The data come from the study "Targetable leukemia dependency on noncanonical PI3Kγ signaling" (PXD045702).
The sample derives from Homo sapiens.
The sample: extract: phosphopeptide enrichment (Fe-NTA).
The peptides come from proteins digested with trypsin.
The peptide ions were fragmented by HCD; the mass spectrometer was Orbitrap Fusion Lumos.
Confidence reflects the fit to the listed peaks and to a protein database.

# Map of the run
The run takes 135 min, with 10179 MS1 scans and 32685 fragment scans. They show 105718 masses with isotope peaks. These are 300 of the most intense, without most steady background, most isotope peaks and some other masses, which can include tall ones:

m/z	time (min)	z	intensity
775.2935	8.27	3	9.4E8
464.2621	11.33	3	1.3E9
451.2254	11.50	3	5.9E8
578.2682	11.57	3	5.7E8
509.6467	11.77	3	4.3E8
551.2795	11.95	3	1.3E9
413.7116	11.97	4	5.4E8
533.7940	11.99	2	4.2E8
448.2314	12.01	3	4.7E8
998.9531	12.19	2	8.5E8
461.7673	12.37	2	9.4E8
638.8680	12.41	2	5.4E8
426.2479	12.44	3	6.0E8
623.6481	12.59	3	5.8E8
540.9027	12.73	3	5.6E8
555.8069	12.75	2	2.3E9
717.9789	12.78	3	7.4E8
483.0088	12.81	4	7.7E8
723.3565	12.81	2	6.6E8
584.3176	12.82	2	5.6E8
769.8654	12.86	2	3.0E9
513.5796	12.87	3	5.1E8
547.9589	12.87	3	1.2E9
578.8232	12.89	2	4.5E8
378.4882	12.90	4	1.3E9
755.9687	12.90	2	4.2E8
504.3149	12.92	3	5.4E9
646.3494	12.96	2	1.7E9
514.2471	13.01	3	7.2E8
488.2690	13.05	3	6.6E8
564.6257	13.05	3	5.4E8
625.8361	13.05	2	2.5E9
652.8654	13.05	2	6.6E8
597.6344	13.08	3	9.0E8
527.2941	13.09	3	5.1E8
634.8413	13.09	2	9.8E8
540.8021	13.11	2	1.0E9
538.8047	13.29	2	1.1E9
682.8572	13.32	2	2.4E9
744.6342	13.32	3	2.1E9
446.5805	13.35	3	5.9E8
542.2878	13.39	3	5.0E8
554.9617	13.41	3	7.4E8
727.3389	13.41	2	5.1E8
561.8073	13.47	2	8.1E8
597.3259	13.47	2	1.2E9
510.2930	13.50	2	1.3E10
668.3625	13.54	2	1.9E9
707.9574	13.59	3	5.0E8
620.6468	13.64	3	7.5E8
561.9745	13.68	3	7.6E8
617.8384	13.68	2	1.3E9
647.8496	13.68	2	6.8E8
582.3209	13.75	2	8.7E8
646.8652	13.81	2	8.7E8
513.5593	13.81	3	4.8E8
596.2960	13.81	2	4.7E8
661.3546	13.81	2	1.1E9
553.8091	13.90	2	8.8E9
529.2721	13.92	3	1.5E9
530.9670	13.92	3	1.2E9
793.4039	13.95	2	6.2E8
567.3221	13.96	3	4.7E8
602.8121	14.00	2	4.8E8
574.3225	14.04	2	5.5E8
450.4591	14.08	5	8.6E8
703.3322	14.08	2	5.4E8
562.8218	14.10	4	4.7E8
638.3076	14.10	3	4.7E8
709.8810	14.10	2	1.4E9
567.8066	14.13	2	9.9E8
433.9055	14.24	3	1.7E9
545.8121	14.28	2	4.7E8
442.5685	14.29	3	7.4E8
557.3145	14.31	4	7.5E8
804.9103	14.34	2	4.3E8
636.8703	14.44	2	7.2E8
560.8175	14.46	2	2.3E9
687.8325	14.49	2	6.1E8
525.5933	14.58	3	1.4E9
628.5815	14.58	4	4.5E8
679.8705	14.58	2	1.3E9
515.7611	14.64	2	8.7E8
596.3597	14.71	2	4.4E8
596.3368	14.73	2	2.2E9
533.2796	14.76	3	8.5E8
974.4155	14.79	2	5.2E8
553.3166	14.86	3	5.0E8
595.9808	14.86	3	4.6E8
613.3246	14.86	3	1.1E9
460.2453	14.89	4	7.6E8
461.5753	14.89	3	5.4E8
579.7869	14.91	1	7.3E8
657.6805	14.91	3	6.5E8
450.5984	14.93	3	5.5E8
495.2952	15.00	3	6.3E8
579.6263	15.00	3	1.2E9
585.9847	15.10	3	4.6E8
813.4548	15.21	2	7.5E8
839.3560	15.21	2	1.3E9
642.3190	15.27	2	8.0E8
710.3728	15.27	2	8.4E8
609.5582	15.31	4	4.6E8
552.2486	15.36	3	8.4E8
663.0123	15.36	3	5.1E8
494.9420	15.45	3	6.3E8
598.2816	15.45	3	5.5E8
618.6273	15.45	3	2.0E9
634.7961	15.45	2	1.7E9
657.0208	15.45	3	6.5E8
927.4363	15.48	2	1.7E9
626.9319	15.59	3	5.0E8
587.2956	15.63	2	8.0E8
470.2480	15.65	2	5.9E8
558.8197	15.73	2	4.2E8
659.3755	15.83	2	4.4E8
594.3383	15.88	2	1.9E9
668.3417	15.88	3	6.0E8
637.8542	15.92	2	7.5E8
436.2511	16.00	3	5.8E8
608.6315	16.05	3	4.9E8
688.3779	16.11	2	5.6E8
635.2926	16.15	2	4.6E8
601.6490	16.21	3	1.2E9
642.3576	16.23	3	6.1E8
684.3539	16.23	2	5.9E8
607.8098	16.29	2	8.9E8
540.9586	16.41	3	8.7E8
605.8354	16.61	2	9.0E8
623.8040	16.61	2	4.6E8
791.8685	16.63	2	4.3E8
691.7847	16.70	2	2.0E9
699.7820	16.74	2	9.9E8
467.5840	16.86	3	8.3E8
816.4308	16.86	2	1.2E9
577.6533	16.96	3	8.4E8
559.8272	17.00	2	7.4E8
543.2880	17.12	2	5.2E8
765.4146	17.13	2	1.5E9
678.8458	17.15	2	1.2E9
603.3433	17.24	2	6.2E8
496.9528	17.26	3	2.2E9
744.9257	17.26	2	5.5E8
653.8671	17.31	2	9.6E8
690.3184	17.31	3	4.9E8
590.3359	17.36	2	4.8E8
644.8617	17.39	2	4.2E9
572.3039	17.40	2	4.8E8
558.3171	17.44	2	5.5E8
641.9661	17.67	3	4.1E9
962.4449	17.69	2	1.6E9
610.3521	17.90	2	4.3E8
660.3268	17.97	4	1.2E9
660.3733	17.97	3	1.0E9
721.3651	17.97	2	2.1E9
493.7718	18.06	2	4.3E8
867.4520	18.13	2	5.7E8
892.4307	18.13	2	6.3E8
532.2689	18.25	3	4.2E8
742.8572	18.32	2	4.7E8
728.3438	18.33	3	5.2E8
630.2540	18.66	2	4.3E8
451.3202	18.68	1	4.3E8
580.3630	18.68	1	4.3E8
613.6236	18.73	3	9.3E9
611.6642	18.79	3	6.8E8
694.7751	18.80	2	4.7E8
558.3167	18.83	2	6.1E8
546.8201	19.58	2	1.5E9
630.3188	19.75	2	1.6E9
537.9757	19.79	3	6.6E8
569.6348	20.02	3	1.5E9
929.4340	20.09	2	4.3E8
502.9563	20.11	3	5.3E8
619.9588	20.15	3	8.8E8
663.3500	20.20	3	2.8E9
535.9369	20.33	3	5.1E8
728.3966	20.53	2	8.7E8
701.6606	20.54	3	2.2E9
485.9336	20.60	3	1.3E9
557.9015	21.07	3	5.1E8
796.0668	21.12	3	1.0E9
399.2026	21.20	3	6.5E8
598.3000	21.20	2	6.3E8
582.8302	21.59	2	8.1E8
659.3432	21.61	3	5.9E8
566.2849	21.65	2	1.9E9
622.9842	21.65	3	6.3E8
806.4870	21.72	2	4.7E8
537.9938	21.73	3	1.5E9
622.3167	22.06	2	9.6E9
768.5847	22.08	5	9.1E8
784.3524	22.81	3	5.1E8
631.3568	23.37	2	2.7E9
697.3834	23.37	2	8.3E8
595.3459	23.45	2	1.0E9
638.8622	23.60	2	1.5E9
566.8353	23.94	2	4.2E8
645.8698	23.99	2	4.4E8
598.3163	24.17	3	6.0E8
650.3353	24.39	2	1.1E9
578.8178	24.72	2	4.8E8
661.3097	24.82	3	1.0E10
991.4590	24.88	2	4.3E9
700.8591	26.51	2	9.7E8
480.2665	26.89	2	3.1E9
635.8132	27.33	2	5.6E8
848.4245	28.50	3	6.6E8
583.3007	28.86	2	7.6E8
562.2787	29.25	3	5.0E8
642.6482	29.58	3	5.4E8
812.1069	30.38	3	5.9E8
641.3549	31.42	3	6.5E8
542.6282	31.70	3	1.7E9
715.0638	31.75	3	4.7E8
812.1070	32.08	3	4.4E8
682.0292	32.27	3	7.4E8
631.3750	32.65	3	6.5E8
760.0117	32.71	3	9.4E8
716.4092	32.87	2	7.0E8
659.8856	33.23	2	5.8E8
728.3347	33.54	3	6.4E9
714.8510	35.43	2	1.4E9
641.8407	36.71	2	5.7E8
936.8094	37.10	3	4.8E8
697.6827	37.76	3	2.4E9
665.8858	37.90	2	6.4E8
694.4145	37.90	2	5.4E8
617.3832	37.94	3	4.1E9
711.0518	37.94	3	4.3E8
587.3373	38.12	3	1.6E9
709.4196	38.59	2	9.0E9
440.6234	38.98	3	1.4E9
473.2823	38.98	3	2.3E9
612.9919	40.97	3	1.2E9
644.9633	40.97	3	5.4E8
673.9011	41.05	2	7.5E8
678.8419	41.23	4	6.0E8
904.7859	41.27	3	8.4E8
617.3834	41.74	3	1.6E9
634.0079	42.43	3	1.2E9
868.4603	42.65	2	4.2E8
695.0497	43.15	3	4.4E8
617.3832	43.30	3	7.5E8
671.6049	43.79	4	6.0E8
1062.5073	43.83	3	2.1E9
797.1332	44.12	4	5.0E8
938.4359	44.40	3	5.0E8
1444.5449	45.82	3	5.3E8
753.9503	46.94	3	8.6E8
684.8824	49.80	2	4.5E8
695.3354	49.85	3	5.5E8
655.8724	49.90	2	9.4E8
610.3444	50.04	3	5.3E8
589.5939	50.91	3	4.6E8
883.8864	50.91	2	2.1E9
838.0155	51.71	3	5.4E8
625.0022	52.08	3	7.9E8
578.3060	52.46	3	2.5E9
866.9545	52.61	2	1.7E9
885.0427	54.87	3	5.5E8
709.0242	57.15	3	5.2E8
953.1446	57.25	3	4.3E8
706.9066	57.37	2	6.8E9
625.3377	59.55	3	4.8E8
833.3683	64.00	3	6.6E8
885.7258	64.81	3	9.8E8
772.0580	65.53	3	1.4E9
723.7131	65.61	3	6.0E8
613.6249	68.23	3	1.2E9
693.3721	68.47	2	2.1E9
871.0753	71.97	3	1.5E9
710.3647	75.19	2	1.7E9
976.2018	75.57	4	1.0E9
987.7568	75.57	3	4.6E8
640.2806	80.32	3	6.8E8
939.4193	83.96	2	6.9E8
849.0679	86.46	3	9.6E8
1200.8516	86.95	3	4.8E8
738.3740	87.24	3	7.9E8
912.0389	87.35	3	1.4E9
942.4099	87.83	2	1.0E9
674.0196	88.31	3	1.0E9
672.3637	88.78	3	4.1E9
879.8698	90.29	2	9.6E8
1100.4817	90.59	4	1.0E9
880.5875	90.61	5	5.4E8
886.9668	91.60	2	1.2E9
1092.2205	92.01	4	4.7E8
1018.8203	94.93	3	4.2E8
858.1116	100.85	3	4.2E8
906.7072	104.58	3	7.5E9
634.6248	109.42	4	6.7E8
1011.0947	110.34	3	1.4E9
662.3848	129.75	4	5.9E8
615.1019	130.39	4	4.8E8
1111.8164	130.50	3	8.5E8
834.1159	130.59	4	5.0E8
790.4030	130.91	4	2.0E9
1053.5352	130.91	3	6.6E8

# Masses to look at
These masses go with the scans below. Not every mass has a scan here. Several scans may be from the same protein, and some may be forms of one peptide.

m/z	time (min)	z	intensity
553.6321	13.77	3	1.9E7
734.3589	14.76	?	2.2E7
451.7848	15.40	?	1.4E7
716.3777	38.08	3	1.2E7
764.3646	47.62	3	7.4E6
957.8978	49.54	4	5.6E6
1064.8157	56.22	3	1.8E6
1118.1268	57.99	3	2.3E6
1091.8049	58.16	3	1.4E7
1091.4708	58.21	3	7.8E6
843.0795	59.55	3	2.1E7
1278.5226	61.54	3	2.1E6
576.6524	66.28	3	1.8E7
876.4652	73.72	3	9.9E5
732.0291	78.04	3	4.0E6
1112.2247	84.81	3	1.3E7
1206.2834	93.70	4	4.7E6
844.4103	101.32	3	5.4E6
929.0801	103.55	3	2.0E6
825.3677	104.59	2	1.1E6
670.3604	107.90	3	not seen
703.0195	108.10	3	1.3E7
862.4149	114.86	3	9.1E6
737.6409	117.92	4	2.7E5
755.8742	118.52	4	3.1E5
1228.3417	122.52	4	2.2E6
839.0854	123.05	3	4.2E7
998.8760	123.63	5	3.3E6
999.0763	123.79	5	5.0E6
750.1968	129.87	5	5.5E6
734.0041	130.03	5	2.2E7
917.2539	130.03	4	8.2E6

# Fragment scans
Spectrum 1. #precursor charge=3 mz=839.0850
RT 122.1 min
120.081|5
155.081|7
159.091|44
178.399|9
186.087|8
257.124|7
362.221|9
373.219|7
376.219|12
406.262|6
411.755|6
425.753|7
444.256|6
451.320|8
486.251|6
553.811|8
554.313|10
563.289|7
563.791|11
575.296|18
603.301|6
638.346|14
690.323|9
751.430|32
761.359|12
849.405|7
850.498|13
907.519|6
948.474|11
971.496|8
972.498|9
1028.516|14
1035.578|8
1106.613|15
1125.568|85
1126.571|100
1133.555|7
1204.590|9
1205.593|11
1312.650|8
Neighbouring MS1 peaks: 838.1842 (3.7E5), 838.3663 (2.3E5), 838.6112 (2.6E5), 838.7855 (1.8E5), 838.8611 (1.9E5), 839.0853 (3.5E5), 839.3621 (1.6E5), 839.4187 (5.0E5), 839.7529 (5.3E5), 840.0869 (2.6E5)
Shortlist: {"[TMTpro]-TYS[Phospho]LVGQAWPGPLADMAPTR": "98%"}
Protein: Linker for activation of T-cells family member 2 (LAT2, Q9GZY6)
Assignments:
155.081 internal PG
159.091 imm. W
186.087 internal GQ
257.124 internal GQA
373.219 y3
406.262 b1
444.256 y4
486.251 y9++
563.289 y11++
575.296 y5
638.346 b3-H3PO4
690.323 y6
751.430 b4-H3PO4
761.359 y7
849.405 b4
850.498 b5-H3PO4
907.519 b6-H3PO4
948.474 b5
971.496 y9
972.498 y9 isotope
1028.516 y10
1035.578 b7-H3PO4
1106.613 b8-H3PO4
1125.568 y11
1126.571 y11 isotope
1133.555 b7
1204.590 b8
1205.593 b8 isotope

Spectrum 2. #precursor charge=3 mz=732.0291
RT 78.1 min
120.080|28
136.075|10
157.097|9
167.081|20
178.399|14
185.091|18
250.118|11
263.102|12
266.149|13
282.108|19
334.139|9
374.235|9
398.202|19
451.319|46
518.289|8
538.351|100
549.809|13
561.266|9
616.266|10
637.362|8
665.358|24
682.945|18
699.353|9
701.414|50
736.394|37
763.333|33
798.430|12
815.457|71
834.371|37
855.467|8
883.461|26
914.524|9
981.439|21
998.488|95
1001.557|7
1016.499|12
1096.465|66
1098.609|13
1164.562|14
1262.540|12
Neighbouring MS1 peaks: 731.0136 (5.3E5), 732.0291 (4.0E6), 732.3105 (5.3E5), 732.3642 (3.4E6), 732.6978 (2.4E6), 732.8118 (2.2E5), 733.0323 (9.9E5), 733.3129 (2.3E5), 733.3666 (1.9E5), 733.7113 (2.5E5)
Shortlist: {"[TMTpro]-S[Phospho]SGFAFDPSVNYSK[TMTpro]": "85%", "[TMTpro]-SS[Phospho]GFAFDPSVNYSK[TMTpro]": "15%"}
Protein: E3 ubiquitin-protein ligase TRIM22 (TRIM22, Q8IYM9)
Assignments, assuming the first:
120.080 imm. F
136.075 imm. Y
157.097 internal PS-CO
167.081 internal PS-H2O
185.091 internal PS
263.102 internal FD
334.139 internal AFD
398.202 internal PSVN
451.319 y1
518.289 b3-H3PO4
538.351 y2
549.809 y7++
561.266 internal PSVNY
616.266 b3
665.358 b4-H3PO4
701.414 y3
736.394 b5-H3PO4
763.333 b4
798.430 y4-NH3
815.457 y4
834.371 b5
883.461 b6-H3PO4
914.524 y5
981.439 b6
998.488 b7-H3PO4
1001.557 y6
1096.465 b7
1098.609 y7
1262.540 b9-H2O

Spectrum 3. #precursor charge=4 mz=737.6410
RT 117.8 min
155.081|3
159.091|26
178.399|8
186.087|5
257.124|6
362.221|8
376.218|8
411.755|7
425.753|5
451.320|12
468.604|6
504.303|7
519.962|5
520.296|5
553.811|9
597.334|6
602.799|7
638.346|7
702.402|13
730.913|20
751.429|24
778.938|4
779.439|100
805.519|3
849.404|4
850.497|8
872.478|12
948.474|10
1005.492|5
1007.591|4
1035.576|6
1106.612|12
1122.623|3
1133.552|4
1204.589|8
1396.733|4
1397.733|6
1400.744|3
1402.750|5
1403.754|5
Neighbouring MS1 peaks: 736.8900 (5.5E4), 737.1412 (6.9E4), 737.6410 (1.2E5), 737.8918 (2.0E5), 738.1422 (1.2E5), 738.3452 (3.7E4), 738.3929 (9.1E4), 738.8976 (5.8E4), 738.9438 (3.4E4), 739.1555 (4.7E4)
Against scan 1, the neutral mass is about 432.30 Da heavier. Shared peaks include scan 1's b4, b5, b7 and b8. Shifted by that mass, divided by the ion's charge: scan 1's y3 to 805.519 (y4 here), y5 to 1007.591 (y6 here), y6 to 1122.623 (y7 here), y9++ to 702.402 (y10++ here), y11++ to 779.439 (y12++ here).
Shortlist: {"[TMTpro]-TYS[Phospho]LVGQAWPGPLADMAPTRK[TMTpro]": "55%", "[TMTpro]-T[Phospho]YSLVGQAWPGPLADMAPTRK[TMTpro]": "45%"}
Protein: Linker for activation of T-cells family member 2 (LAT2, Q9GZY6)
Assignments, assuming the first:
155.081 internal PG
159.091 imm. W
186.087 internal GQ
257.124 internal GQA
451.320 y1
468.604 y10+++
504.303 y6++
519.962 y12+++
520.296 y12+++ isotope
553.811 y18++++
597.334 y8++
638.346 b3-H3PO4
702.402 y10++
730.913 y11++
751.429 b4-H3PO4
779.439 y12++
805.519 y4
849.404 b4
850.497 b5-H3PO4
872.478 y13++
948.474 b5
1005.492 b6
1007.591 y6
1035.576 b7-H3PO4
1106.612 y18++
1122.623 y7
1133.552 b7
1204.589 b8

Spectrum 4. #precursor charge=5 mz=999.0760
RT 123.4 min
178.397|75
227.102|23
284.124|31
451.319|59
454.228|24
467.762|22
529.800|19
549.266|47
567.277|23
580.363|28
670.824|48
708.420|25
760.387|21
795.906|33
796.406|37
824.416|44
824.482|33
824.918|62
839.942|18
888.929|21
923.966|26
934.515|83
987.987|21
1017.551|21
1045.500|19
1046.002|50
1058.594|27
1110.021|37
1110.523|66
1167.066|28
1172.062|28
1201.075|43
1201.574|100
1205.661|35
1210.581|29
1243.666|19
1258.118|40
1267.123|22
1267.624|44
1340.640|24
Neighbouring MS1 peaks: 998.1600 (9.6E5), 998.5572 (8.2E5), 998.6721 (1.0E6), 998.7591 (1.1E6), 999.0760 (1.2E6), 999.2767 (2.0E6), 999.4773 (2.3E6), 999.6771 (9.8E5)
Shortlist: {"[TMTpro]-FATSLPHFPGC[Carbamidomethyl]AGPTEDELS[Phospho]LPEGPSVPSSSLPQT[Phospho]PEQEK[TMTpro] selected as M+2": "30%", "[TMTpro]-FATSLPHFPGC[Carbamidomethyl]AGPTEDELSLPEGPS[Phospho]VPSSSLPQT[Phospho]PEQEK[TMTpro] selected as M+2": "20%", "[TMTpro]-FATSLPHFPGC[Carbamidomethyl]AGPTEDELSLPEGPSVPS[Phospho]SSLPQT[Phospho]PEQEK[TMTpro] selected as M+2": "15%", "[TMTpro]-FATSLPHFPGC[Carbamidomethyl]AGPTEDELSLPEGPSVPSS[Phospho]SLPQT[Phospho]PEQEK[TMTpro] selected as M+2": "15%", "other": "20%"}
Protein: WD repeat-containing protein 62 (WDR62, O43379), if the peptide is right
Assignments, assuming the first:
227.102 internal PE
284.124 internal PEG
451.319 y1
467.762 y5++
529.800 b7++
549.266 y6-H2O++
567.277 internal PEGPSV
580.363 y2
670.824 y8++
708.420 y3
760.387 b11++
795.906 b12++
796.406 b12++ isotope
824.416 b13++
824.482 b5
824.918 b13++ isotope
934.515 y5
987.987 b16++
1017.551 y6-H3PO4
1045.500 b17++
1046.002 b17++ isotope
1058.594 b7
1110.021 b18++
1110.523 b18++ isotope
1201.075 b20-H3PO4++
1201.574 b20-H3PO4++ isotope
1205.661 b8
1340.640 y8

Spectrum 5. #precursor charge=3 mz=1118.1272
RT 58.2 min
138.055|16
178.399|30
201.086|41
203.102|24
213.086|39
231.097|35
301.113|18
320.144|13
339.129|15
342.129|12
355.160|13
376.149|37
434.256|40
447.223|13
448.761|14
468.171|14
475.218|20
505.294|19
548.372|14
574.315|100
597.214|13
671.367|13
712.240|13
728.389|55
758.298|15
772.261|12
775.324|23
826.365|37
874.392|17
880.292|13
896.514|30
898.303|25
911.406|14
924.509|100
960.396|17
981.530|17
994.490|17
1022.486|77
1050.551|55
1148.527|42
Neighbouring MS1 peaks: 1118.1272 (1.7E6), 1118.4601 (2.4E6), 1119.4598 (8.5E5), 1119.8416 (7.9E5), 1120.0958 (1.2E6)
Shortlist: {"[TMTpro]-EAS[Phospho]PGPVGS[Phospho]PDEEDGEPDYVNGEVAATEA": "90%"}
Protein: Linker for activation of T-cells family member 2 (LAT2, Q9GZY6)
Assignments:
201.086 y2-H2O
203.102 internal TE-CO
213.086 internal PD
231.097 internal TE
301.113 internal NGE
320.144 y3
342.129 internal PDE
376.149 internal PDY
434.256 b1
475.218 internal PDYV
505.294 b2
574.315 b3-H3PO4
671.367 b4-H3PO4
728.389 b5-H3PO4
826.365 b5
924.509 b7-H3PO4
981.530 b8-H3PO4
994.490 a7
1022.486 b7
1148.527 b9-H3PO4

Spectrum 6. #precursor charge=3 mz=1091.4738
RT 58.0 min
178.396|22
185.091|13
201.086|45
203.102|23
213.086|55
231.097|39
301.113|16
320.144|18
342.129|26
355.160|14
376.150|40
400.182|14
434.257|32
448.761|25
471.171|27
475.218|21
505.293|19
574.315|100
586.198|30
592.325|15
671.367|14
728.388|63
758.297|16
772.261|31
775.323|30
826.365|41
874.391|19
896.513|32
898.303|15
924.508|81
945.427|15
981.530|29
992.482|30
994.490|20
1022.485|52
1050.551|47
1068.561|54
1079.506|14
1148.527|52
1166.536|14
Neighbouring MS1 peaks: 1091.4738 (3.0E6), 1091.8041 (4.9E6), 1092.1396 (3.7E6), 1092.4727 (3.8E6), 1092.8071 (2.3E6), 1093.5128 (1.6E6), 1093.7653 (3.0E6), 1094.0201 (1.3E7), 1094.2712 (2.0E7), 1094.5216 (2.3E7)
Relative to scan 5, the neutral mass is about 79.96 Da lighter. The peaks in common include that scan's b1, b2, b5, b7 and y3.
Shortlist: {"[TMTpro]-EAS[Phospho]PGPVGSPDEEDGEPDYVNGEVAATEA": "90%"}
Protein: Linker for activation of T-cells family member 2 (LAT2, Q9GZY6)
Assignments:
185.091 internal SP
201.086 y2-H2O
203.102 internal TE-CO
213.086 internal PD
231.097 internal TE
301.113 internal NGE
320.144 y3
342.129 internal PDE
376.150 internal PDY
400.182 internal VNGE
434.257 b1
471.171 internal PDEE
475.218 internal PDYV
505.293 b2
574.315 b3-H3PO4
586.198 internal PDEED
671.367 b4-H3PO4
728.388 b5-H3PO4
826.365 b5
924.508 b7-H3PO4
981.530 b8-H3PO4
994.490 a7
1022.485 b7
1068.561 b9-H3PO4
1079.506 b8
1148.527 b9-H2O
1166.536 b9

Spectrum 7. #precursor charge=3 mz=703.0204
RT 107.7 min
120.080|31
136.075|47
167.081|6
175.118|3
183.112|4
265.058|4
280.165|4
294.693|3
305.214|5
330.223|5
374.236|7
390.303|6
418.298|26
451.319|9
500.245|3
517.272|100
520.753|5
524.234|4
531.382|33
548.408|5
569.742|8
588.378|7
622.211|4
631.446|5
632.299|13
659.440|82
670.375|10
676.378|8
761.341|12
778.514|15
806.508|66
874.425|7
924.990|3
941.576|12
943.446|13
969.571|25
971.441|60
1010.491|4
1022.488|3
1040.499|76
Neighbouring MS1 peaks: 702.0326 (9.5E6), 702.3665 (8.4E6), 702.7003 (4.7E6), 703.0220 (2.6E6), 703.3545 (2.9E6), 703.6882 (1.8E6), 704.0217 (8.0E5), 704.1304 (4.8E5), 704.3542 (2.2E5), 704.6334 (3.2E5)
Shortlist: {"[TMTpro]-LLQFYPS[Phospho]LEDPASSR": "99%"}
Protein: Linker for activation of T-cells family member 2 (LAT2, Q9GZY6)
Assignments:
120.080 imm. F
136.075 imm. Y
175.118 y1
265.058 internal PS[Phospho]
305.214 intact tag
390.303 a1
418.298 b1
500.245 y5-NH3
517.272 y5
520.753 y10-H3PO4++
531.382 b2
569.742 y10++
622.211 internal PS[Phospho]LED
631.446 a3
632.299 y6
659.440 b3
761.341 y7
778.514 a4
806.508 b4
874.425 y8
941.576 a5
943.446 y9-H3PO4
969.571 b5
1040.499 y10-H3PO4

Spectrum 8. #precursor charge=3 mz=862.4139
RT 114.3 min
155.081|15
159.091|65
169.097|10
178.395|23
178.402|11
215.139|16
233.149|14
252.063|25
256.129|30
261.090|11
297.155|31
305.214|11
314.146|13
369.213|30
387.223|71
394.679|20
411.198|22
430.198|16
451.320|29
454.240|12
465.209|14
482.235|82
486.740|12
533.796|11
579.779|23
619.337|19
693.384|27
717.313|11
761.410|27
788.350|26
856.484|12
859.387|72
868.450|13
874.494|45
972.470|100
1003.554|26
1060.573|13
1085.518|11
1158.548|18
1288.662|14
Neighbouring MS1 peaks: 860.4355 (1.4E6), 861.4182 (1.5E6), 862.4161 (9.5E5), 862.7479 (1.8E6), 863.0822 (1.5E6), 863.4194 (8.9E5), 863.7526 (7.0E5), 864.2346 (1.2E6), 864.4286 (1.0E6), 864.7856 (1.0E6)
Shortlist: {"[TMTpro]-SSS[Phospho]AAALWMEEGLPAQNAPGTL": "50%", "[TMTpro]-SS[Phospho]SAAALWMEEGLPAQNAPGTL": "35%", "[TMTpro]-S[Phospho]SSAAALWMEEGLPAQNAPGTL": "5%"}
Protein: Ectonucleoside triphosphate diphosphohydrolase 4 (ENTPD4, Q9Y227)
Assignments, assuming the first:
155.081 internal PG
159.091 imm. W
169.097 internal PA
215.139 y2-H2O
233.149 y2
256.129 internal PGT
261.090 internal ME
297.155 internal PAQ
305.214 intact tag
314.146 internal AQN
369.213 y4-H2O
387.223 y4
411.198 internal PAQN
482.235 internal PAQNA
619.337 b4-H3PO4
717.313 b4
761.410 b6-H3PO4
788.350 b5
859.387 b6
868.450 y9
874.494 b7-H3PO4
972.470 b7
1060.573 b8-H3PO4
1158.548 b8

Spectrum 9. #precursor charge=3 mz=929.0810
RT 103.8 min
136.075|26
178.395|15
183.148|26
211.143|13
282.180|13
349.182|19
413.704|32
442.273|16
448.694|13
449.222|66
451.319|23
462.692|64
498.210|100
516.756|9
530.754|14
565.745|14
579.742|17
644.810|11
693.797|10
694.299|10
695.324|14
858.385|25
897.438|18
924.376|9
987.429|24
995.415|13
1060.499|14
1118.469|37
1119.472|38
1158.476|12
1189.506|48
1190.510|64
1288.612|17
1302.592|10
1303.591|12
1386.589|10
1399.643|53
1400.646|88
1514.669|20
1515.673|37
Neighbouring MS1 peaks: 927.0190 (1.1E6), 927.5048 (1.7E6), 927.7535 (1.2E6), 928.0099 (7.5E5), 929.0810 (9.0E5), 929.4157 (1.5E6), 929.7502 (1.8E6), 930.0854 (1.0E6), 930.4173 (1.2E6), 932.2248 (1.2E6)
Shortlist: {"[TMTpro]-HGS[Phospho]EEAYIDPIAMEYYNWGR": "99%"}
Protein: Linker for activation of T-cells family member 2 (LAT2, Q9GZY6)
Assignments:
136.075 imm. Y
183.148 internal PI-CO
211.143 internal PI
282.180 internal PIA
349.182 b4-H3PO4++
413.704 b5-H3PO4++
442.273 b1
449.222 b6-H3PO4++
462.692 b5++
498.210 b6++
530.754 b7-H3PO4++
579.742 b7++
644.810 b9-H3PO4++
693.797 b9++
694.299 b9++ isotope
695.324 y5
858.385 y6
897.438 b6-H3PO4
924.376 b5
987.429 y7
995.415 b6
1060.499 b7-H3PO4
1118.469 y8
1119.472 y8 isotope
1158.476 b7
1189.506 y9
1190.510 y9 isotope
1288.612 b9-H3PO4
1302.592 y10
1303.591 y10 isotope
1386.589 b9
1399.643 y11
1400.646 y11 isotope
1514.669 y12

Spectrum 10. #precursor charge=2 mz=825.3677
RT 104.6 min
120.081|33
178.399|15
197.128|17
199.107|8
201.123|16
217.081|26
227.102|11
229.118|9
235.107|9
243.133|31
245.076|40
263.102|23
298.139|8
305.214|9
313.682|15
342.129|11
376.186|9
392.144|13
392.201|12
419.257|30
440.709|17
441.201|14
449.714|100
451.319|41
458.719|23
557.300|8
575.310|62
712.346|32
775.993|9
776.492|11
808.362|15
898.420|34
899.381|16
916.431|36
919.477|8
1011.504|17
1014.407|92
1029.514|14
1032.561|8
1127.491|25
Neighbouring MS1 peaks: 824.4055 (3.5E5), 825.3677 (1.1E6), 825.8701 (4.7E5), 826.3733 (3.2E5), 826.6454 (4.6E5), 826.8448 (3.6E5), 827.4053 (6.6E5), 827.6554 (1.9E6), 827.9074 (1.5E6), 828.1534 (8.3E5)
Shortlist: {"[TMTpro]-NSS[Phospho]PEDLFDEI": "85%", "[TMTpro]-NS[Phospho]SPEDLFDEI": "10%"}
Protein: DNA repair protein XRCC4 (XRCC4, Q13426)
Assignments, assuming the first:
120.081 imm. F
243.133 y2-H2O
305.214 intact tag
342.129 internal PED
376.186 internal DLF
392.144 internal FDE
419.257 b1
575.310 b3-H3PO4
899.381 b5
916.431 b6-H3PO4
1014.407 b6
1029.514 b7-H3PO4
1127.491 b7

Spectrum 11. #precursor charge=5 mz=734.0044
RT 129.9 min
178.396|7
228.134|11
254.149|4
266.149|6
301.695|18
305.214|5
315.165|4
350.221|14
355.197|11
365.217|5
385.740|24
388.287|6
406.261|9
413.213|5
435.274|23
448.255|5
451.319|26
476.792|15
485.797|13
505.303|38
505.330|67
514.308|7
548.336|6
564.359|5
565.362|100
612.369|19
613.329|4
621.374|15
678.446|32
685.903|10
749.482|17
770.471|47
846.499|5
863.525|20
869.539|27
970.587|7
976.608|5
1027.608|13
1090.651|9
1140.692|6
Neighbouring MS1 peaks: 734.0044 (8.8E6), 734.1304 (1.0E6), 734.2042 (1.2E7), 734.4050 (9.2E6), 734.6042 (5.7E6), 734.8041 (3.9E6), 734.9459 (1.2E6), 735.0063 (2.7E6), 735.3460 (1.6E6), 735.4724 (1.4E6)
Shortlist: {"[TMTpro]-TVPPAVTGITFLSGGQSEEEASINLNAINK[TMTpro]": "90%"}
Protein: Fructose-bisphosphate aldolase A (ALDOA, P04075)
Assignments:
228.134 internal IN
266.149 internal PPA
305.214 intact tag
315.165 internal SIN
365.217 internal VPPA
406.261 b1
413.213 internal NLNA
451.319 y1
505.330 b2
548.336 y2-NH3
565.362 y2
678.446 y3
749.482 y4
770.471 b5
846.499 y5-NH3
863.525 y5
869.539 b6
970.587 b7
976.608 y6
1027.608 b8
1090.651 y7
1140.692 b9

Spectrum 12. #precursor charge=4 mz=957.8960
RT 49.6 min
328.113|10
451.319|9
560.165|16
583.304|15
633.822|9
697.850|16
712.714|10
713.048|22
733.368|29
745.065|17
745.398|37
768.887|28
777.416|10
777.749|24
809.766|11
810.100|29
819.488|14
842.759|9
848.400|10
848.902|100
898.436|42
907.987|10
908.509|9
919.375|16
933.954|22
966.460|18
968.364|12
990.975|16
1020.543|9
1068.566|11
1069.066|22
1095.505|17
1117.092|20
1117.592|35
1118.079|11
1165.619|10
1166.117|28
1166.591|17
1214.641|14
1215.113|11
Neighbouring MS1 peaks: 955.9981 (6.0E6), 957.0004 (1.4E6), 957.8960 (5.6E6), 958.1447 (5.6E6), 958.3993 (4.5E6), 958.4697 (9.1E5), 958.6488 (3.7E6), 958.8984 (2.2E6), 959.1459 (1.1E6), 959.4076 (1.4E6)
Shortlist: {"[TMTpro]-YDWS[Phospho]GAEES[Phospho]DDENAVC[Carbamidomethyl]AAQNC[Carbamidomethyl]QRPC[Carbamidomethyl]K[TMTpro]": "90%"}
Protein: Lysine-specific demethylase 5A (KDM5A, P29375)
Assignments:
451.319 y1
583.304 b2
633.822 y7++
697.850 y8++
733.368 y9++
768.887 y10++
848.902 y11++
898.436 y12++
933.954 y13++
966.460 b6-H3PO4
990.975 y14++
1095.505 b7-H3PO4

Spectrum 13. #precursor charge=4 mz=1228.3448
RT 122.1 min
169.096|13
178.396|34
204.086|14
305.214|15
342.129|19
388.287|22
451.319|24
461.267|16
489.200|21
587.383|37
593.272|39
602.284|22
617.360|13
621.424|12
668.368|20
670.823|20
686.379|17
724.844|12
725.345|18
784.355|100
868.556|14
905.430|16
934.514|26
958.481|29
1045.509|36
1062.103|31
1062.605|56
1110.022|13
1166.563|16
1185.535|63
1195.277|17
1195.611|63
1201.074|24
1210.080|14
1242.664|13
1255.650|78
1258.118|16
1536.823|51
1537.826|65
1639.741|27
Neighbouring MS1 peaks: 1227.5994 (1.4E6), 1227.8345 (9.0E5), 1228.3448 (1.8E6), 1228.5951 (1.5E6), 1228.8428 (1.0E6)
Shortlist: {"[TMTpro]-FATSLPHFPGC[Carbamidomethyl]AGPTEDELSLPEGPSVPSSSLPQT[Phospho]PEQEK[TMTpro] selected as M+1": "60%", "other": "40%"}
Protein: WD repeat-containing protein 62 (WDR62, O43379), if the peptide is right
Assignments:
305.214 intact tag
451.319 y1
670.823 y8++
934.514 y5
1045.509 b17++
1110.022 b18++
1166.563 b19++
1201.074 b20-H2O++
1210.080 b20++
1242.664 y8-H3PO4

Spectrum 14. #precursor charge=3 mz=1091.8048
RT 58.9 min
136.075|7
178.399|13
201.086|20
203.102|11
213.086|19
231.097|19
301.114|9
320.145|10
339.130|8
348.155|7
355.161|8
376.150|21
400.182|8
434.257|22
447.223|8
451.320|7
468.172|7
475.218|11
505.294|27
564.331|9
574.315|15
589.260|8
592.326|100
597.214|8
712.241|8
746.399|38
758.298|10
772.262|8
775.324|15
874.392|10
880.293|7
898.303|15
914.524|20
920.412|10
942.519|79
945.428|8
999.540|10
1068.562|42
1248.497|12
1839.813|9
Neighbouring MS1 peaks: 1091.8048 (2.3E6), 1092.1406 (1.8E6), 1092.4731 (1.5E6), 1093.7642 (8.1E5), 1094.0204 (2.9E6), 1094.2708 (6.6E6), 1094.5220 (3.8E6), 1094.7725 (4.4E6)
Shortlist: {"[TMTpro]-EASPGPVGS[Phospho]PDEEDGEPDYVNGEVAATEA selected as M+1": "80%", "[TMTpro]-EASPGPVGS[Phospho]PDEEDGEPDYVN[Deamidated]GEVAATEA": "5%"}
Protein: Linker for activation of T-cells family member 2 (LAT2, Q9GZY6)
Assignments, assuming the first:
136.075 imm. Y
201.086 y2-H2O
203.102 internal TE-CO
213.086 internal PD
231.097 internal TE
301.114 internal NGE
320.145 y3
376.150 internal PDY
400.182 internal VNGE
434.257 b1
475.218 internal PDYV
505.294 b2
564.331 a3
574.315 b3-H2O
589.260 internal PDYVN
592.326 b3
746.399 b5
914.524 a7
942.519 b7
999.540 b8
1068.562 b9-H3PO4
1839.813 b16-H3PO4

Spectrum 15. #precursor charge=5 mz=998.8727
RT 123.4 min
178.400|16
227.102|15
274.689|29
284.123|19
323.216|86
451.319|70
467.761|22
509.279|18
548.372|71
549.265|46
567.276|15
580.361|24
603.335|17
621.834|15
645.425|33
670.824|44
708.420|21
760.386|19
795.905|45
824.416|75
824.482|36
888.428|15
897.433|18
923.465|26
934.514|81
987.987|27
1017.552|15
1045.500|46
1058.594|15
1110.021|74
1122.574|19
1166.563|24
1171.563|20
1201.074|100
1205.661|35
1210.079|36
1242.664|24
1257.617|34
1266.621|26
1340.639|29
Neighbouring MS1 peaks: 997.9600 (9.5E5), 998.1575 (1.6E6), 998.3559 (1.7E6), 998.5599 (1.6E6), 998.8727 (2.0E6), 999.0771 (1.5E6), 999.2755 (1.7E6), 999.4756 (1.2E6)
Shortlist: {"[TMTpro]-FATSLPHFPGC[Carbamidomethyl]AGPTEDELSLPEGPSVPS[Phospho]SSLPQT[Phospho]PEQEK[TMTpro] selected as M+1": "40%", "[TMTpro]-FATSLPHFPGC[Carbamidomethyl]AGPTEDELSLPEGPSVPSS[Phospho]SLPQT[Phospho]PEQEK[TMTpro] selected as M+1": "40%", "[TMTpro]-FATSLPHFPGC[Carbamidomethyl]AGPTEDELSLPEGPSVPSSS[Phospho]LPQT[Phospho]PEQEK[TMTpro] selected as M+1": "10%", "[TMTpro]-FATSLPHFPGC[Carbamidomethyl]AGPTEDELSLPEGPS[Phospho]VPSSSLPQT[Phospho]PEQEK[TMTpro] selected as M+1": "5%"}
Protein: WD repeat-containing protein 62 (WDR62, O43379)
Assignments, assuming the first:
227.102 internal PE
284.123 internal PEG
451.319 y1
467.761 y5++
509.279 y6-H3PO4++
549.265 y6-H2O++
567.276 internal PEGPSV
580.361 y2
603.335 b8++
621.834 y8-H3PO4++
670.824 y8++
708.420 y3
760.386 b11++
795.905 b12++
824.416 b13++
824.482 b5
897.433 y13-H3PO4++
923.465 b15++
934.514 y5
987.987 b16++
1017.552 y6-H3PO4
1045.500 b17++
1058.594 b7
1110.021 b18++
1166.563 b19++
1201.074 b20-H2O++
1205.661 b8
1210.079 b20++
1242.664 y8-H3PO4
1257.617 b21-H2O++
1266.621 b21++
1340.639 y8

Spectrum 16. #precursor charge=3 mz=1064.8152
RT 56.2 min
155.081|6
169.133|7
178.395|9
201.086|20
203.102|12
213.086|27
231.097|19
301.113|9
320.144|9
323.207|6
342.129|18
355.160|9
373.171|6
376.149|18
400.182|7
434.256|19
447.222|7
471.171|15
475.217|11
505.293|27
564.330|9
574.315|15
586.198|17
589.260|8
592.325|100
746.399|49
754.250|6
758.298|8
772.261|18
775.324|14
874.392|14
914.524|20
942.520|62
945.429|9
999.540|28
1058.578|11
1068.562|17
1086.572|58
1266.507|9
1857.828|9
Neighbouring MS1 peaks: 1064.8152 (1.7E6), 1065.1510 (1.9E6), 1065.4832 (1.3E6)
Relative to scan 6, the neutral mass is about 79.98 Da lighter. Shared peaks include that scan's b1, b2 and y3. Shifted by that mass: scan 6's b5 to 746.399, b7 to 942.520, b8 to 999.540, b9 to 1086.572.
Shortlist: {"[TMTpro]-EASPGPVGSPDEEDGEPDYVNGEVAATEA": "90%"}
Protein: Linker for activation of T-cells family member 2 (LAT2, Q9GZY6)
Assignments:
155.081 internal PG
201.086 y2-H2O
203.102 internal TE-CO
213.086 internal PD
231.097 internal TE
301.113 internal NGE
320.144 y3
342.129 internal PDE
373.171 y4-H2O
376.149 internal PDY
400.182 internal VNGE
434.256 b1
471.171 internal PDEE
475.217 internal PDYV
505.293 b2
564.330 a3
574.315 b3-H2O
586.198 internal PDEED
589.260 internal PDYVN
592.325 b3
746.399 b5
914.524 a7
942.520 b7
999.540 b8
1058.578 a9
1068.562 b9-H2O
1086.572 b9
1857.828 b16

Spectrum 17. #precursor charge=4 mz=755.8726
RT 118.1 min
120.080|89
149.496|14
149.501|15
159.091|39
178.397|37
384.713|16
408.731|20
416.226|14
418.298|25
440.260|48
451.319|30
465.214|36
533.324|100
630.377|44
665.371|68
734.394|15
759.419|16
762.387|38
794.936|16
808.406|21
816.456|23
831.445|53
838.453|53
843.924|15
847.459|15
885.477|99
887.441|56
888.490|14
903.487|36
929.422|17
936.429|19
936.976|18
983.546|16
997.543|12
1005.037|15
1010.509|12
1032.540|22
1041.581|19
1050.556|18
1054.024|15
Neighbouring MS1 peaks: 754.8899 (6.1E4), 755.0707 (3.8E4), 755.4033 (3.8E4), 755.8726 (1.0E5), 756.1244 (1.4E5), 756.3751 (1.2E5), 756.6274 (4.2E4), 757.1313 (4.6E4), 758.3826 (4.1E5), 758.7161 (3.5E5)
Shortlist: {"[TMTpro]-IDPWSFVSAGPRPS[Phospho]PLPS[Phospho]PQPAPR": "99%"}
Protein: Mitogen-activated protein kinase kinase kinase 11 (MAP3K11, Q16584)
Assignments:
120.080 imm. F
159.091 imm. W
416.226 y8-H3PO4++
418.298 b1
440.260 y4
465.214 y8++
533.324 b2
630.377 b3
665.371 y6
734.394 y7-H3PO4
808.406 y15-H3PO4++
816.456 b4
831.445 y8-H3PO4
843.924 y16-H3PO4++
885.477 b5-H2O
887.441 y17-H3PO4++
903.487 b5
929.422 y8
936.429 y17++
936.976 y18-H3PO4++
997.543 b16-H3PO4++
1010.509 y19-H3PO4++
1032.540 b6-H2O
1041.581 y10-H3PO4
1050.556 b6
1054.024 y20-H3PO4++

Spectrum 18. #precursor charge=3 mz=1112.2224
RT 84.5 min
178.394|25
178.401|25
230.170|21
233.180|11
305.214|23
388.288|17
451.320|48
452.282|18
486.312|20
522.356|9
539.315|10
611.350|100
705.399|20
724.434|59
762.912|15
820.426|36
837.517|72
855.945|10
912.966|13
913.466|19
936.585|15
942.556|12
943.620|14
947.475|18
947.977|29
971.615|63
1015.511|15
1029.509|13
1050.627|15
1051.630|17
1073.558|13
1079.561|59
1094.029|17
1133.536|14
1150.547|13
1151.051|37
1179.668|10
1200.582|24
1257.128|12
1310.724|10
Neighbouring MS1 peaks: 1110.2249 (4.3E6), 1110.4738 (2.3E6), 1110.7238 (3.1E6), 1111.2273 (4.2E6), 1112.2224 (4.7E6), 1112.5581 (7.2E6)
Shortlist: {"[TMTpro]-FSK[TMTpro]PPEDDDANS[Phospho]YENVLIC[Carbamidomethyl]K[TMTpro] selected as M+1": "98%"}
Protein: Linker for activation of T-cells family member 2 (LAT2, Q9GZY6)
Assignments:
305.214 intact tag
451.320 y1
452.282 b1
486.312 b3++
539.315 b2
611.350 y2
705.399 b7++
724.434 y3
762.912 b8++
820.426 b9++
837.517 y4
855.945 b10++
912.966 b11++
913.466 b11++ isotope
936.585 y5
943.620 a3
947.475 b12-H3PO4++
947.977 b12-H3PO4++ isotope
971.615 b3
1050.627 y6
1051.630 y6 isotope
1150.547 b15-H3PO4++
1151.051 b15-H3PO4++ isotope
1179.668 y7

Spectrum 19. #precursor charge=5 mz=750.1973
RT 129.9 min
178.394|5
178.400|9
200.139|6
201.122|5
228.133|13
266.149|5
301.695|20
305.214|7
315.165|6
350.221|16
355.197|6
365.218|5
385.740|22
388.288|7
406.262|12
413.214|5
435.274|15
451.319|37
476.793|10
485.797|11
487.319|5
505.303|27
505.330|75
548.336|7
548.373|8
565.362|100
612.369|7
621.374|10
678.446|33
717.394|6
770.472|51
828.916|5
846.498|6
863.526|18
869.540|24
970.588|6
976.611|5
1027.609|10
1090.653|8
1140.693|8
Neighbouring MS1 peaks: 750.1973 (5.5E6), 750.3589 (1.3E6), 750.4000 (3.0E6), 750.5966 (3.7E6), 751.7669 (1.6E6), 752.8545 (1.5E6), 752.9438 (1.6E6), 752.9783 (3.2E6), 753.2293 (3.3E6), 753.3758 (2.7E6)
Shortlist: {"[TMTpro]-TVPPAVTGITFLS[Phospho]GGQSEEEASINLNAINK[TMTpro] selected as M+1": "30%", "[TMTpro]-TVPPAVTGITFLSGGQS[Phospho]EEEASINLNAINK[TMTpro] selected as M+1": "25%", "[TMTpro]-TVPPAVTGITFLSGGQSEEEAS[Phospho]INLNAINK[TMTpro] selected as M+1": "25%", "[TMTpro]-TVPPAVTGIT[Phospho]FLSGGQSEEEASINLNAINK[TMTpro] selected as M+1": "10%"}
Protein: Fructose-bisphosphate aldolase A (ALDOA, P04075)
Assignments, assuming the first:
200.139 internal IN-CO
201.122 internal VT
228.133 internal IN
266.149 internal PPA
305.214 intact tag
315.165 internal SIN
365.218 internal VPPA
406.262 b1
413.214 internal NLNA
451.319 y1
487.319 b2-H2O
505.330 b2
548.336 y2-NH3
565.362 y2
678.446 y3
770.472 b5
846.498 y5-NH3
863.526 y5
869.540 b6
970.588 b7
976.611 y6
1027.609 b8
1090.653 y7
1140.693 b9

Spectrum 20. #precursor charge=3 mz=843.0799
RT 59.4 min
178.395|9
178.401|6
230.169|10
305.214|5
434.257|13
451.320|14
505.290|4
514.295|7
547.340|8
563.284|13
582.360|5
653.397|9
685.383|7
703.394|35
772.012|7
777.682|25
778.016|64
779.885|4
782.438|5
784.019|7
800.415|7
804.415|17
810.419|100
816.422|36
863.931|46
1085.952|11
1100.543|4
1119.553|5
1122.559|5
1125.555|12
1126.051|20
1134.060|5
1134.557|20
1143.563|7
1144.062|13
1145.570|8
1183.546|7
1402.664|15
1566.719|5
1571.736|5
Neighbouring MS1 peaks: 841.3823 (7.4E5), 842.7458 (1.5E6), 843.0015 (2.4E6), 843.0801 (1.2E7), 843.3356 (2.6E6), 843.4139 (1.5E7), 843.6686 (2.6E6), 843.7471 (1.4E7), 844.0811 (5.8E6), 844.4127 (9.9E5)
Shortlist: {"[TMTpro]-EISS[Phospho]PARPC[Carbamidomethyl]SFEEAMK[TMTpro]": "85%", "[TMTpro]-EIS[Phospho]SPARPC[Carbamidomethyl]SFEEAMK[TMTpro]": "10%"}
Protein: Nuclear factor of activated T-cells 5 (NFAT5, O94916)
Assignments, assuming the first:
305.214 intact tag
434.257 b1
451.320 y1
514.295 b7-H3PO4++
547.340 b2
563.284 b7++
582.360 y2
653.397 y3
703.394 b4-H3PO4
779.885 y10++
782.438 y4
810.419 p-H3PO4+++
863.931 y12++
1125.555 b7
1402.664 y9

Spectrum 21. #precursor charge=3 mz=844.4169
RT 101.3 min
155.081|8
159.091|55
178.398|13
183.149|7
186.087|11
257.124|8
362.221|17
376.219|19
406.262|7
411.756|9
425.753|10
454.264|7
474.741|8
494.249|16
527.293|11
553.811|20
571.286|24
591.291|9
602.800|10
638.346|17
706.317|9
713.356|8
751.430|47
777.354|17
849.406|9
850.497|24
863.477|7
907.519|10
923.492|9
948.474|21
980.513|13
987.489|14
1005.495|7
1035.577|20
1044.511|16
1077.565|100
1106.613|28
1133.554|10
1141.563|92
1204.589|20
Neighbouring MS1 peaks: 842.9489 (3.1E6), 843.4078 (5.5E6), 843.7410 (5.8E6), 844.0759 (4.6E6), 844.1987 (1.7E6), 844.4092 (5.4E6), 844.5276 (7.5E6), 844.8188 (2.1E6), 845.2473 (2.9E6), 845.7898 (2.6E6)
Against scan 1, this peptide measures about 16.00 Da heavier. Shared peaks include that scan's b1, b4, b5, b7 and b8. Moved by the same mass, divided by the ion's charge: scan 1's y5 to 591.291, y6 to 706.317, y7 to 777.354, y9 to 987.489, y9++ to 494.249.
Shortlist: {"[TMTpro]-TYS[Phospho]LVGQAWPGPLADM[Oxidation]APTR": "98%"}
Protein: Linker for activation of T-cells family member 2 (LAT2, Q9GZY6)
Assignments:
155.081 internal PG
159.091 imm. W
186.087 internal GQ
257.124 internal GQA
406.262 b1
494.249 y9++
527.293 y5-CH4SO
571.286 y11++
591.291 y5
638.346 b3-H3PO4
706.317 y6
713.356 y7-CH4SO
751.430 b4-H3PO4
777.354 y7
849.406 b4
850.497 b5-H3PO4
907.519 b6-H3PO4
923.492 y9-CH4SO
948.474 b5
980.513 y10-CH4SO
987.489 y9
1005.495 b6
1035.577 b7-H3PO4
1044.511 y10
1077.565 y11-CH4SO
1106.613 b8-H3PO4
1133.554 b7
1141.563 y11
1204.589 b8

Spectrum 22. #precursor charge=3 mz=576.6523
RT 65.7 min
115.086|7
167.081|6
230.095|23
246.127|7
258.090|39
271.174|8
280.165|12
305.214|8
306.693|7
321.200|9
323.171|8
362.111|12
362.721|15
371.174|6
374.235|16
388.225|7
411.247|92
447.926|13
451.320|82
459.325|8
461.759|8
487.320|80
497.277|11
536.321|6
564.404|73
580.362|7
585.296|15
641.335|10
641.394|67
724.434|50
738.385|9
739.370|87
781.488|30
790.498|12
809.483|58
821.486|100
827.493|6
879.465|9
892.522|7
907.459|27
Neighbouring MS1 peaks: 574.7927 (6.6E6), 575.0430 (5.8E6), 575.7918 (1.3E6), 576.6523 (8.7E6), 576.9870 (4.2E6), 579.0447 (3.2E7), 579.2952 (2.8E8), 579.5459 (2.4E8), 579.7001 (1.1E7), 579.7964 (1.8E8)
Shortlist: {"[TMTpro]-S[Phospho]LPGPAPC[Carbamidomethyl]LK[TMTpro]": "99%"}
Protein: AMP deaminase 2 (AMPD2, Q01433)
Assignments:
230.095 internal PC[Carbamidomethyl]-CO
258.090 internal PC[Carbamidomethyl]
305.214 intact tag
323.171 internal PGPA
362.721 y3++
371.174 internal PC[Carbamidomethyl]L
411.247 y4++
451.320 y1
487.320 b2-H3PO4
564.404 y2
585.296 b2
641.394 b4-H3PO4
724.434 y3
739.370 b4
809.483 b6-H3PO4
821.486 y4
879.465 a6
892.522 y5
907.459 b6

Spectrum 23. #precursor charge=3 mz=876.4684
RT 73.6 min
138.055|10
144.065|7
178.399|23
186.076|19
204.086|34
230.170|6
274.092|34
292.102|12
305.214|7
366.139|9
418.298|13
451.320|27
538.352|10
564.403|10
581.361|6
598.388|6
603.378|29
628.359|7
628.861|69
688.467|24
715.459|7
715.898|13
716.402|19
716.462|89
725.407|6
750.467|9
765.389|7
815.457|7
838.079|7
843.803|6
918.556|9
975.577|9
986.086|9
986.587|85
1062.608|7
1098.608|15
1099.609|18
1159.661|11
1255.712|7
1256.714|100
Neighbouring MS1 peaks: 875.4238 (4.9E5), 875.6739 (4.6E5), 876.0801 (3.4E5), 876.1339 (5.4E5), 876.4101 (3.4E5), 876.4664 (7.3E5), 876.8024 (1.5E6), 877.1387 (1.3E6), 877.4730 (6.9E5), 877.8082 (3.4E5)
Shortlist: {"[TMTpro]-K[TMTpro]SS[Phospho]GFAFDPSVNYSK[TMTpro] selected as M+1": "45%", "[TMTpro]-K[TMTpro]S[Phospho]SGFAFDPSVNYSK[TMTpro] selected as M+1": "25%", "other": "30%"}
Protein: E3 ubiquitin-protein ligase TRIM22 (TRIM22, Q8IYM9), if the peptide is right
Assignments, assuming the first:
305.214 intact tag
451.320 y1
538.352 y2
715.898 b8-H3PO4++
716.402 b8-H3PO4++ isotope
815.457 y4
1098.608 y7
1099.609 y7 isotope

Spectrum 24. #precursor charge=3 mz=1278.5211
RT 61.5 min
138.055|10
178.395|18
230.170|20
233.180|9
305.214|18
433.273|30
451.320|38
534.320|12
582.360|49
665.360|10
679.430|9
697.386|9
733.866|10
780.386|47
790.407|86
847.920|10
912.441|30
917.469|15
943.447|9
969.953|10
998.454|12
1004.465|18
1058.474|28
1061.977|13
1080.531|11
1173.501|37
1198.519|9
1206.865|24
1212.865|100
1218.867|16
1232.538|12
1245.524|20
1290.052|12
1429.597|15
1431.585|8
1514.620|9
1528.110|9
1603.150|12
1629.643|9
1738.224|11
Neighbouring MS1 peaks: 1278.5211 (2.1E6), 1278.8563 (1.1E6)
Shortlist: {"[TMTpro]-QTMDYDDEET[Phospho]DS[Phospho]DEDIRETYGYDMK[TMTpro] selected as M+1": "99%"}
Protein: Lysine-specific demethylase 5A (KDM5A, P29375)
Assignments:
305.214 intact tag
433.273 b1
451.320 y1
534.320 b2
582.360 y2
665.360 b3
697.386 y3
733.866 y9++
780.386 b4
790.407 y10++
847.920 y11++
912.441 y12++
917.469 y5
943.447 b5
969.953 y13++
1004.465 y14-H3PO4++
1058.474 b6
1061.977 y15-H3PO4++
1080.531 y6
1173.501 b7
1245.524 p-H3PO4+++
1431.585 b9
1514.620 b10-H3PO4
1629.643 b11-H3PO4

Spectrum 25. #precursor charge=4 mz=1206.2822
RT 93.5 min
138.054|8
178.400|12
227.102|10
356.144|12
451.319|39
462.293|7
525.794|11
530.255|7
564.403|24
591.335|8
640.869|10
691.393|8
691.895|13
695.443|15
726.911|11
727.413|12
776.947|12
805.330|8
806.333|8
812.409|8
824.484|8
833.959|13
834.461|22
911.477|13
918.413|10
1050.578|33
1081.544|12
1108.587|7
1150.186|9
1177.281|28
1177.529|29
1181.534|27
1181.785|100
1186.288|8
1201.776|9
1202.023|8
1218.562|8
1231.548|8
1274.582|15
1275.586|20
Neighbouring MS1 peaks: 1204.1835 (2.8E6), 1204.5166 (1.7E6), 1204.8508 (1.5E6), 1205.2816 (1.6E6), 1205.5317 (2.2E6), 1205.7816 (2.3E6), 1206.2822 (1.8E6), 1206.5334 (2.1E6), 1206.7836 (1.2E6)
Shortlist: {"[TMTpro]-QDTYVST[Phospho]PSEIHSLS[Phospho]PGEQTEDDLEEEC[Carbamidomethyl]EPEEMLK[TMTpro] selected as M+2": "20%", "[TMTpro]-QDTYVS[Phospho]TPSEIHSLS[Phospho]PGEQTEDDLEEEC[Carbamidomethyl]EPEEMLK[TMTpro] selected as M+2": "15%", "other": "65%"}
Protein: WD repeat-containing protein 62 (WDR62, O43379), if the peptide is right
Assignments, assuming the first:
356.144 internal EPE
451.319 y1
525.794 y6++
564.403 y2
695.443 y3
812.409 b4
824.484 y4
911.477 b5
1050.578 y6
1081.544 b7-H3PO4

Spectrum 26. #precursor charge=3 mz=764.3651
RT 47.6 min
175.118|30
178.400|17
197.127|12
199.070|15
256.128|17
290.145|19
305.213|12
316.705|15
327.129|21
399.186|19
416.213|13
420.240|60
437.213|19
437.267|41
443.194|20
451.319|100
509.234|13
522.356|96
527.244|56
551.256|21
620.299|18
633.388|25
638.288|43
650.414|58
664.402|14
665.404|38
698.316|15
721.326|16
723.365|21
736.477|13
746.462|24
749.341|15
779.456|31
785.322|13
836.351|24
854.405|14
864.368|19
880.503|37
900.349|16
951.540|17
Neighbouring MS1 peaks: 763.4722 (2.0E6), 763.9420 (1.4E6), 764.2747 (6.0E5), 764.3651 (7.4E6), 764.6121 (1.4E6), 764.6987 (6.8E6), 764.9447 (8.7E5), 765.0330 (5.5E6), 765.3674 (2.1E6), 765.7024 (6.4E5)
Shortlist: no confident match

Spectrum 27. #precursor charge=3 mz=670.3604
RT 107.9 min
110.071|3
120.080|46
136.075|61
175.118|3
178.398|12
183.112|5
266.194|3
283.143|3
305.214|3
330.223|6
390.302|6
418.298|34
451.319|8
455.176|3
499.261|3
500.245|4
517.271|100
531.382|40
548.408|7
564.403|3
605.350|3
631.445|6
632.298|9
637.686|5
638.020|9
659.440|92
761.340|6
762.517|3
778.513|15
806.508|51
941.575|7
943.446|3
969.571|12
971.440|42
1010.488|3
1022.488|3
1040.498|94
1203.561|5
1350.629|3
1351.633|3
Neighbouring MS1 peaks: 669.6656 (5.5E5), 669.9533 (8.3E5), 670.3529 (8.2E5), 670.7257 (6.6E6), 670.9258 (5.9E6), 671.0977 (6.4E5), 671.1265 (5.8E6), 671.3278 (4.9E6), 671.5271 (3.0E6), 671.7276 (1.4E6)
Against scan 7, the neutral mass is about 97.98 Da lighter. The peaks in common include that scan's b2, b3, b4, b5, y1, y5, y6 and y7.
Shortlist: {"[TMTpro]-LLQFYPS[Dehydrated]LEDPASSR": "85%", "other": "15%"}
Protein: Linker for activation of T-cells family member 2 (LAT2, Q9GZY6)
Assignments:
120.080 imm. F
136.075 imm. Y
175.118 y1
183.112 internal S[Dehydrated]L
305.214 intact tag
390.302 a1
418.298 b1
499.261 y5-H2O
500.245 y5-NH3
517.271 y5
531.382 b2
631.445 a3
632.298 y6
659.440 b3
761.340 y7
778.513 a4
806.508 b4
941.575 a5
943.446 y9
969.571 b5
1022.488 y10-H2O
1040.498 y10
1203.561 y11
1350.629 y12
1351.633 y12 isotope

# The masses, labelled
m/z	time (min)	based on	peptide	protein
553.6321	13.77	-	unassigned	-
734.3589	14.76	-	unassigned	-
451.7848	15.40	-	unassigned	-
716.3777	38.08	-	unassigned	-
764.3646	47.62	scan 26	unassigned	-
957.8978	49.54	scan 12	[TMTpro]-YDWS[Phospho]GAEES[Phospho]DDENAVC[Carbamidomethyl]AAQNC[Carbamidomethyl]QRPC[Carbamidomethyl]K[TMTpro]	KDM5A
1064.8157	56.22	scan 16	[TMTpro]-EASPGPVGSPDEEDGEPDYVNGEVAATEA	LAT2
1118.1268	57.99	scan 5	[TMTpro]-EAS[Phospho]PGPVGS[Phospho]PDEEDGEPDYVNGEVAATEA	LAT2
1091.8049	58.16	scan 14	[TMTpro]-EASPGPVGS[Phospho]PDEEDGEPDYVNGEVAATEA selected as M+1 (uncertain)	LAT2
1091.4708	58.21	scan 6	[TMTpro]-EAS[Phospho]PGPVGSPDEEDGEPDYVNGEVAATEA	LAT2
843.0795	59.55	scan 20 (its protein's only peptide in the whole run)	[TMTpro]-EISS[Phospho]PARPC[Carbamidomethyl]SFEEAMK[TMTpro] (site uncertain)	NFAT5 (rests on one peptide)
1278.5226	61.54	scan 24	[TMTpro]-QTMDYDDEET[Phospho]DS[Phospho]DEDIRETYGYDMK[TMTpro] selected as M+1	KDM5A
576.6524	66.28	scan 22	[TMTpro]-S[Phospho]LPGPAPC[Carbamidomethyl]LK[TMTpro]	AMPD2
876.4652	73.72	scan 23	[TMTpro]-K[TMTpro]SS[Phospho]GFAFDPSVNYSK[TMTpro] selected as M+1 (only a guess)	TRIM22, if the peptide is right
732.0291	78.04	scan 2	[TMTpro]-S[Phospho]SGFAFDPSVNYSK[TMTpro] (site uncertain)	TRIM22
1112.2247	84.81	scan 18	[TMTpro]-FSK[TMTpro]PPEDDDANS[Phospho]YENVLIC[Carbamidomethyl]K[TMTpro] selected as M+1	LAT2
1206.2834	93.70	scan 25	[TMTpro]-QDTYVST[Phospho]PSEIHSLS[Phospho]PGEQTEDDLEEEC[Carbamidomethyl]EPEEMLK[TMTpro] selected as M+2 (only a guess)	WDR62, if the peptide is right
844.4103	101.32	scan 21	[TMTpro]-TYS[Phospho]LVGQAWPGPLADM[Oxidation]APTR	LAT2
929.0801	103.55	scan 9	[TMTpro]-HGS[Phospho]EEAYIDPIAMEYYNWGR	LAT2
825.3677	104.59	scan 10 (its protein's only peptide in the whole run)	[TMTpro]-NSS[Phospho]PEDLFDEI (site uncertain)	XRCC4 (rests on one peptide)
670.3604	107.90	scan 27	[TMTpro]-LLQFYPS[Dehydrated]LEDPASSR	LAT2
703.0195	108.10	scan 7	[TMTpro]-LLQFYPS[Phospho]LEDPASSR	LAT2
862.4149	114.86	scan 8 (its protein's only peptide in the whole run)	[TMTpro]-SSS[Phospho]AAALWMEEGLPAQNAPGTL (site uncertain)	ENTPD4 (rests on one peptide)
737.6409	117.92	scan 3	[TMTpro]-TYS[Phospho]LVGQAWPGPLADMAPTRK[TMTpro] (site uncertain)	LAT2
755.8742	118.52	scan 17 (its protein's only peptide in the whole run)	[TMTpro]-IDPWSFVSAGPRPS[Phospho]PLPS[Phospho]PQPAPR	MAP3K11 (rests on one peptide)
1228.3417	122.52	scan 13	[TMTpro]-FATSLPHFPGC[Carbamidomethyl]AGPTEDELSLPEGPSVPSSSLPQT[Phospho]PEQEK[TMTpro] selected as M+1 (uncertain)	WDR62, if the peptide is right
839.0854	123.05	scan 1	[TMTpro]-TYS[Phospho]LVGQAWPGPLADMAPTR	LAT2
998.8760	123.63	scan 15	[TMTpro]-FATSLPHFPGC[Carbamidomethyl]AGPTEDELSLPEGPSVPS[Phospho]SSLPQT[Phospho]PEQEK[TMTpro] selected as M+1 (site uncertain)	WDR62
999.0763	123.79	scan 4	[TMTpro]-FATSLPHFPGC[Carbamidomethyl]AGPTEDELS[Phospho]LPEGPSVPSSSLPQT[Phospho]PEQEK[TMTpro] selected as M+2 (only a guess)	WDR62, if the peptide is right
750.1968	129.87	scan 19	[TMTpro]-TVPPAVTGITFLS[Phospho]GGQSEEEASINLNAINK[TMTpro] selected as M+1 (site uncertain)	ALDOA
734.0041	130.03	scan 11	[TMTpro]-TVPPAVTGITFLSGGQSEEEASINLNAINK[TMTpro]	ALDOA
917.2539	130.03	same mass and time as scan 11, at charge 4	[TMTpro]-TVPPAVTGITFLSGGQSEEEASINLNAINK[TMTpro]	ALDOA

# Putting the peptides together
- Scans 1, 3, 5, 6, 7, 9, 14, 16, 18, 21 and 27: 6 peptides of Linker for activation of T-cells family member 2 (LAT2, Q9GZY6). These scans cover residues 57-77, 80-94, 104-143 and 215-243 of its 243 residues.
- Scans 12 and 24: 2 peptides of Lysine-specific demethylase 5A (KDM5A, P29375). These scans cover residues 1334-1358 and 1595-1620 of its 1690 residues.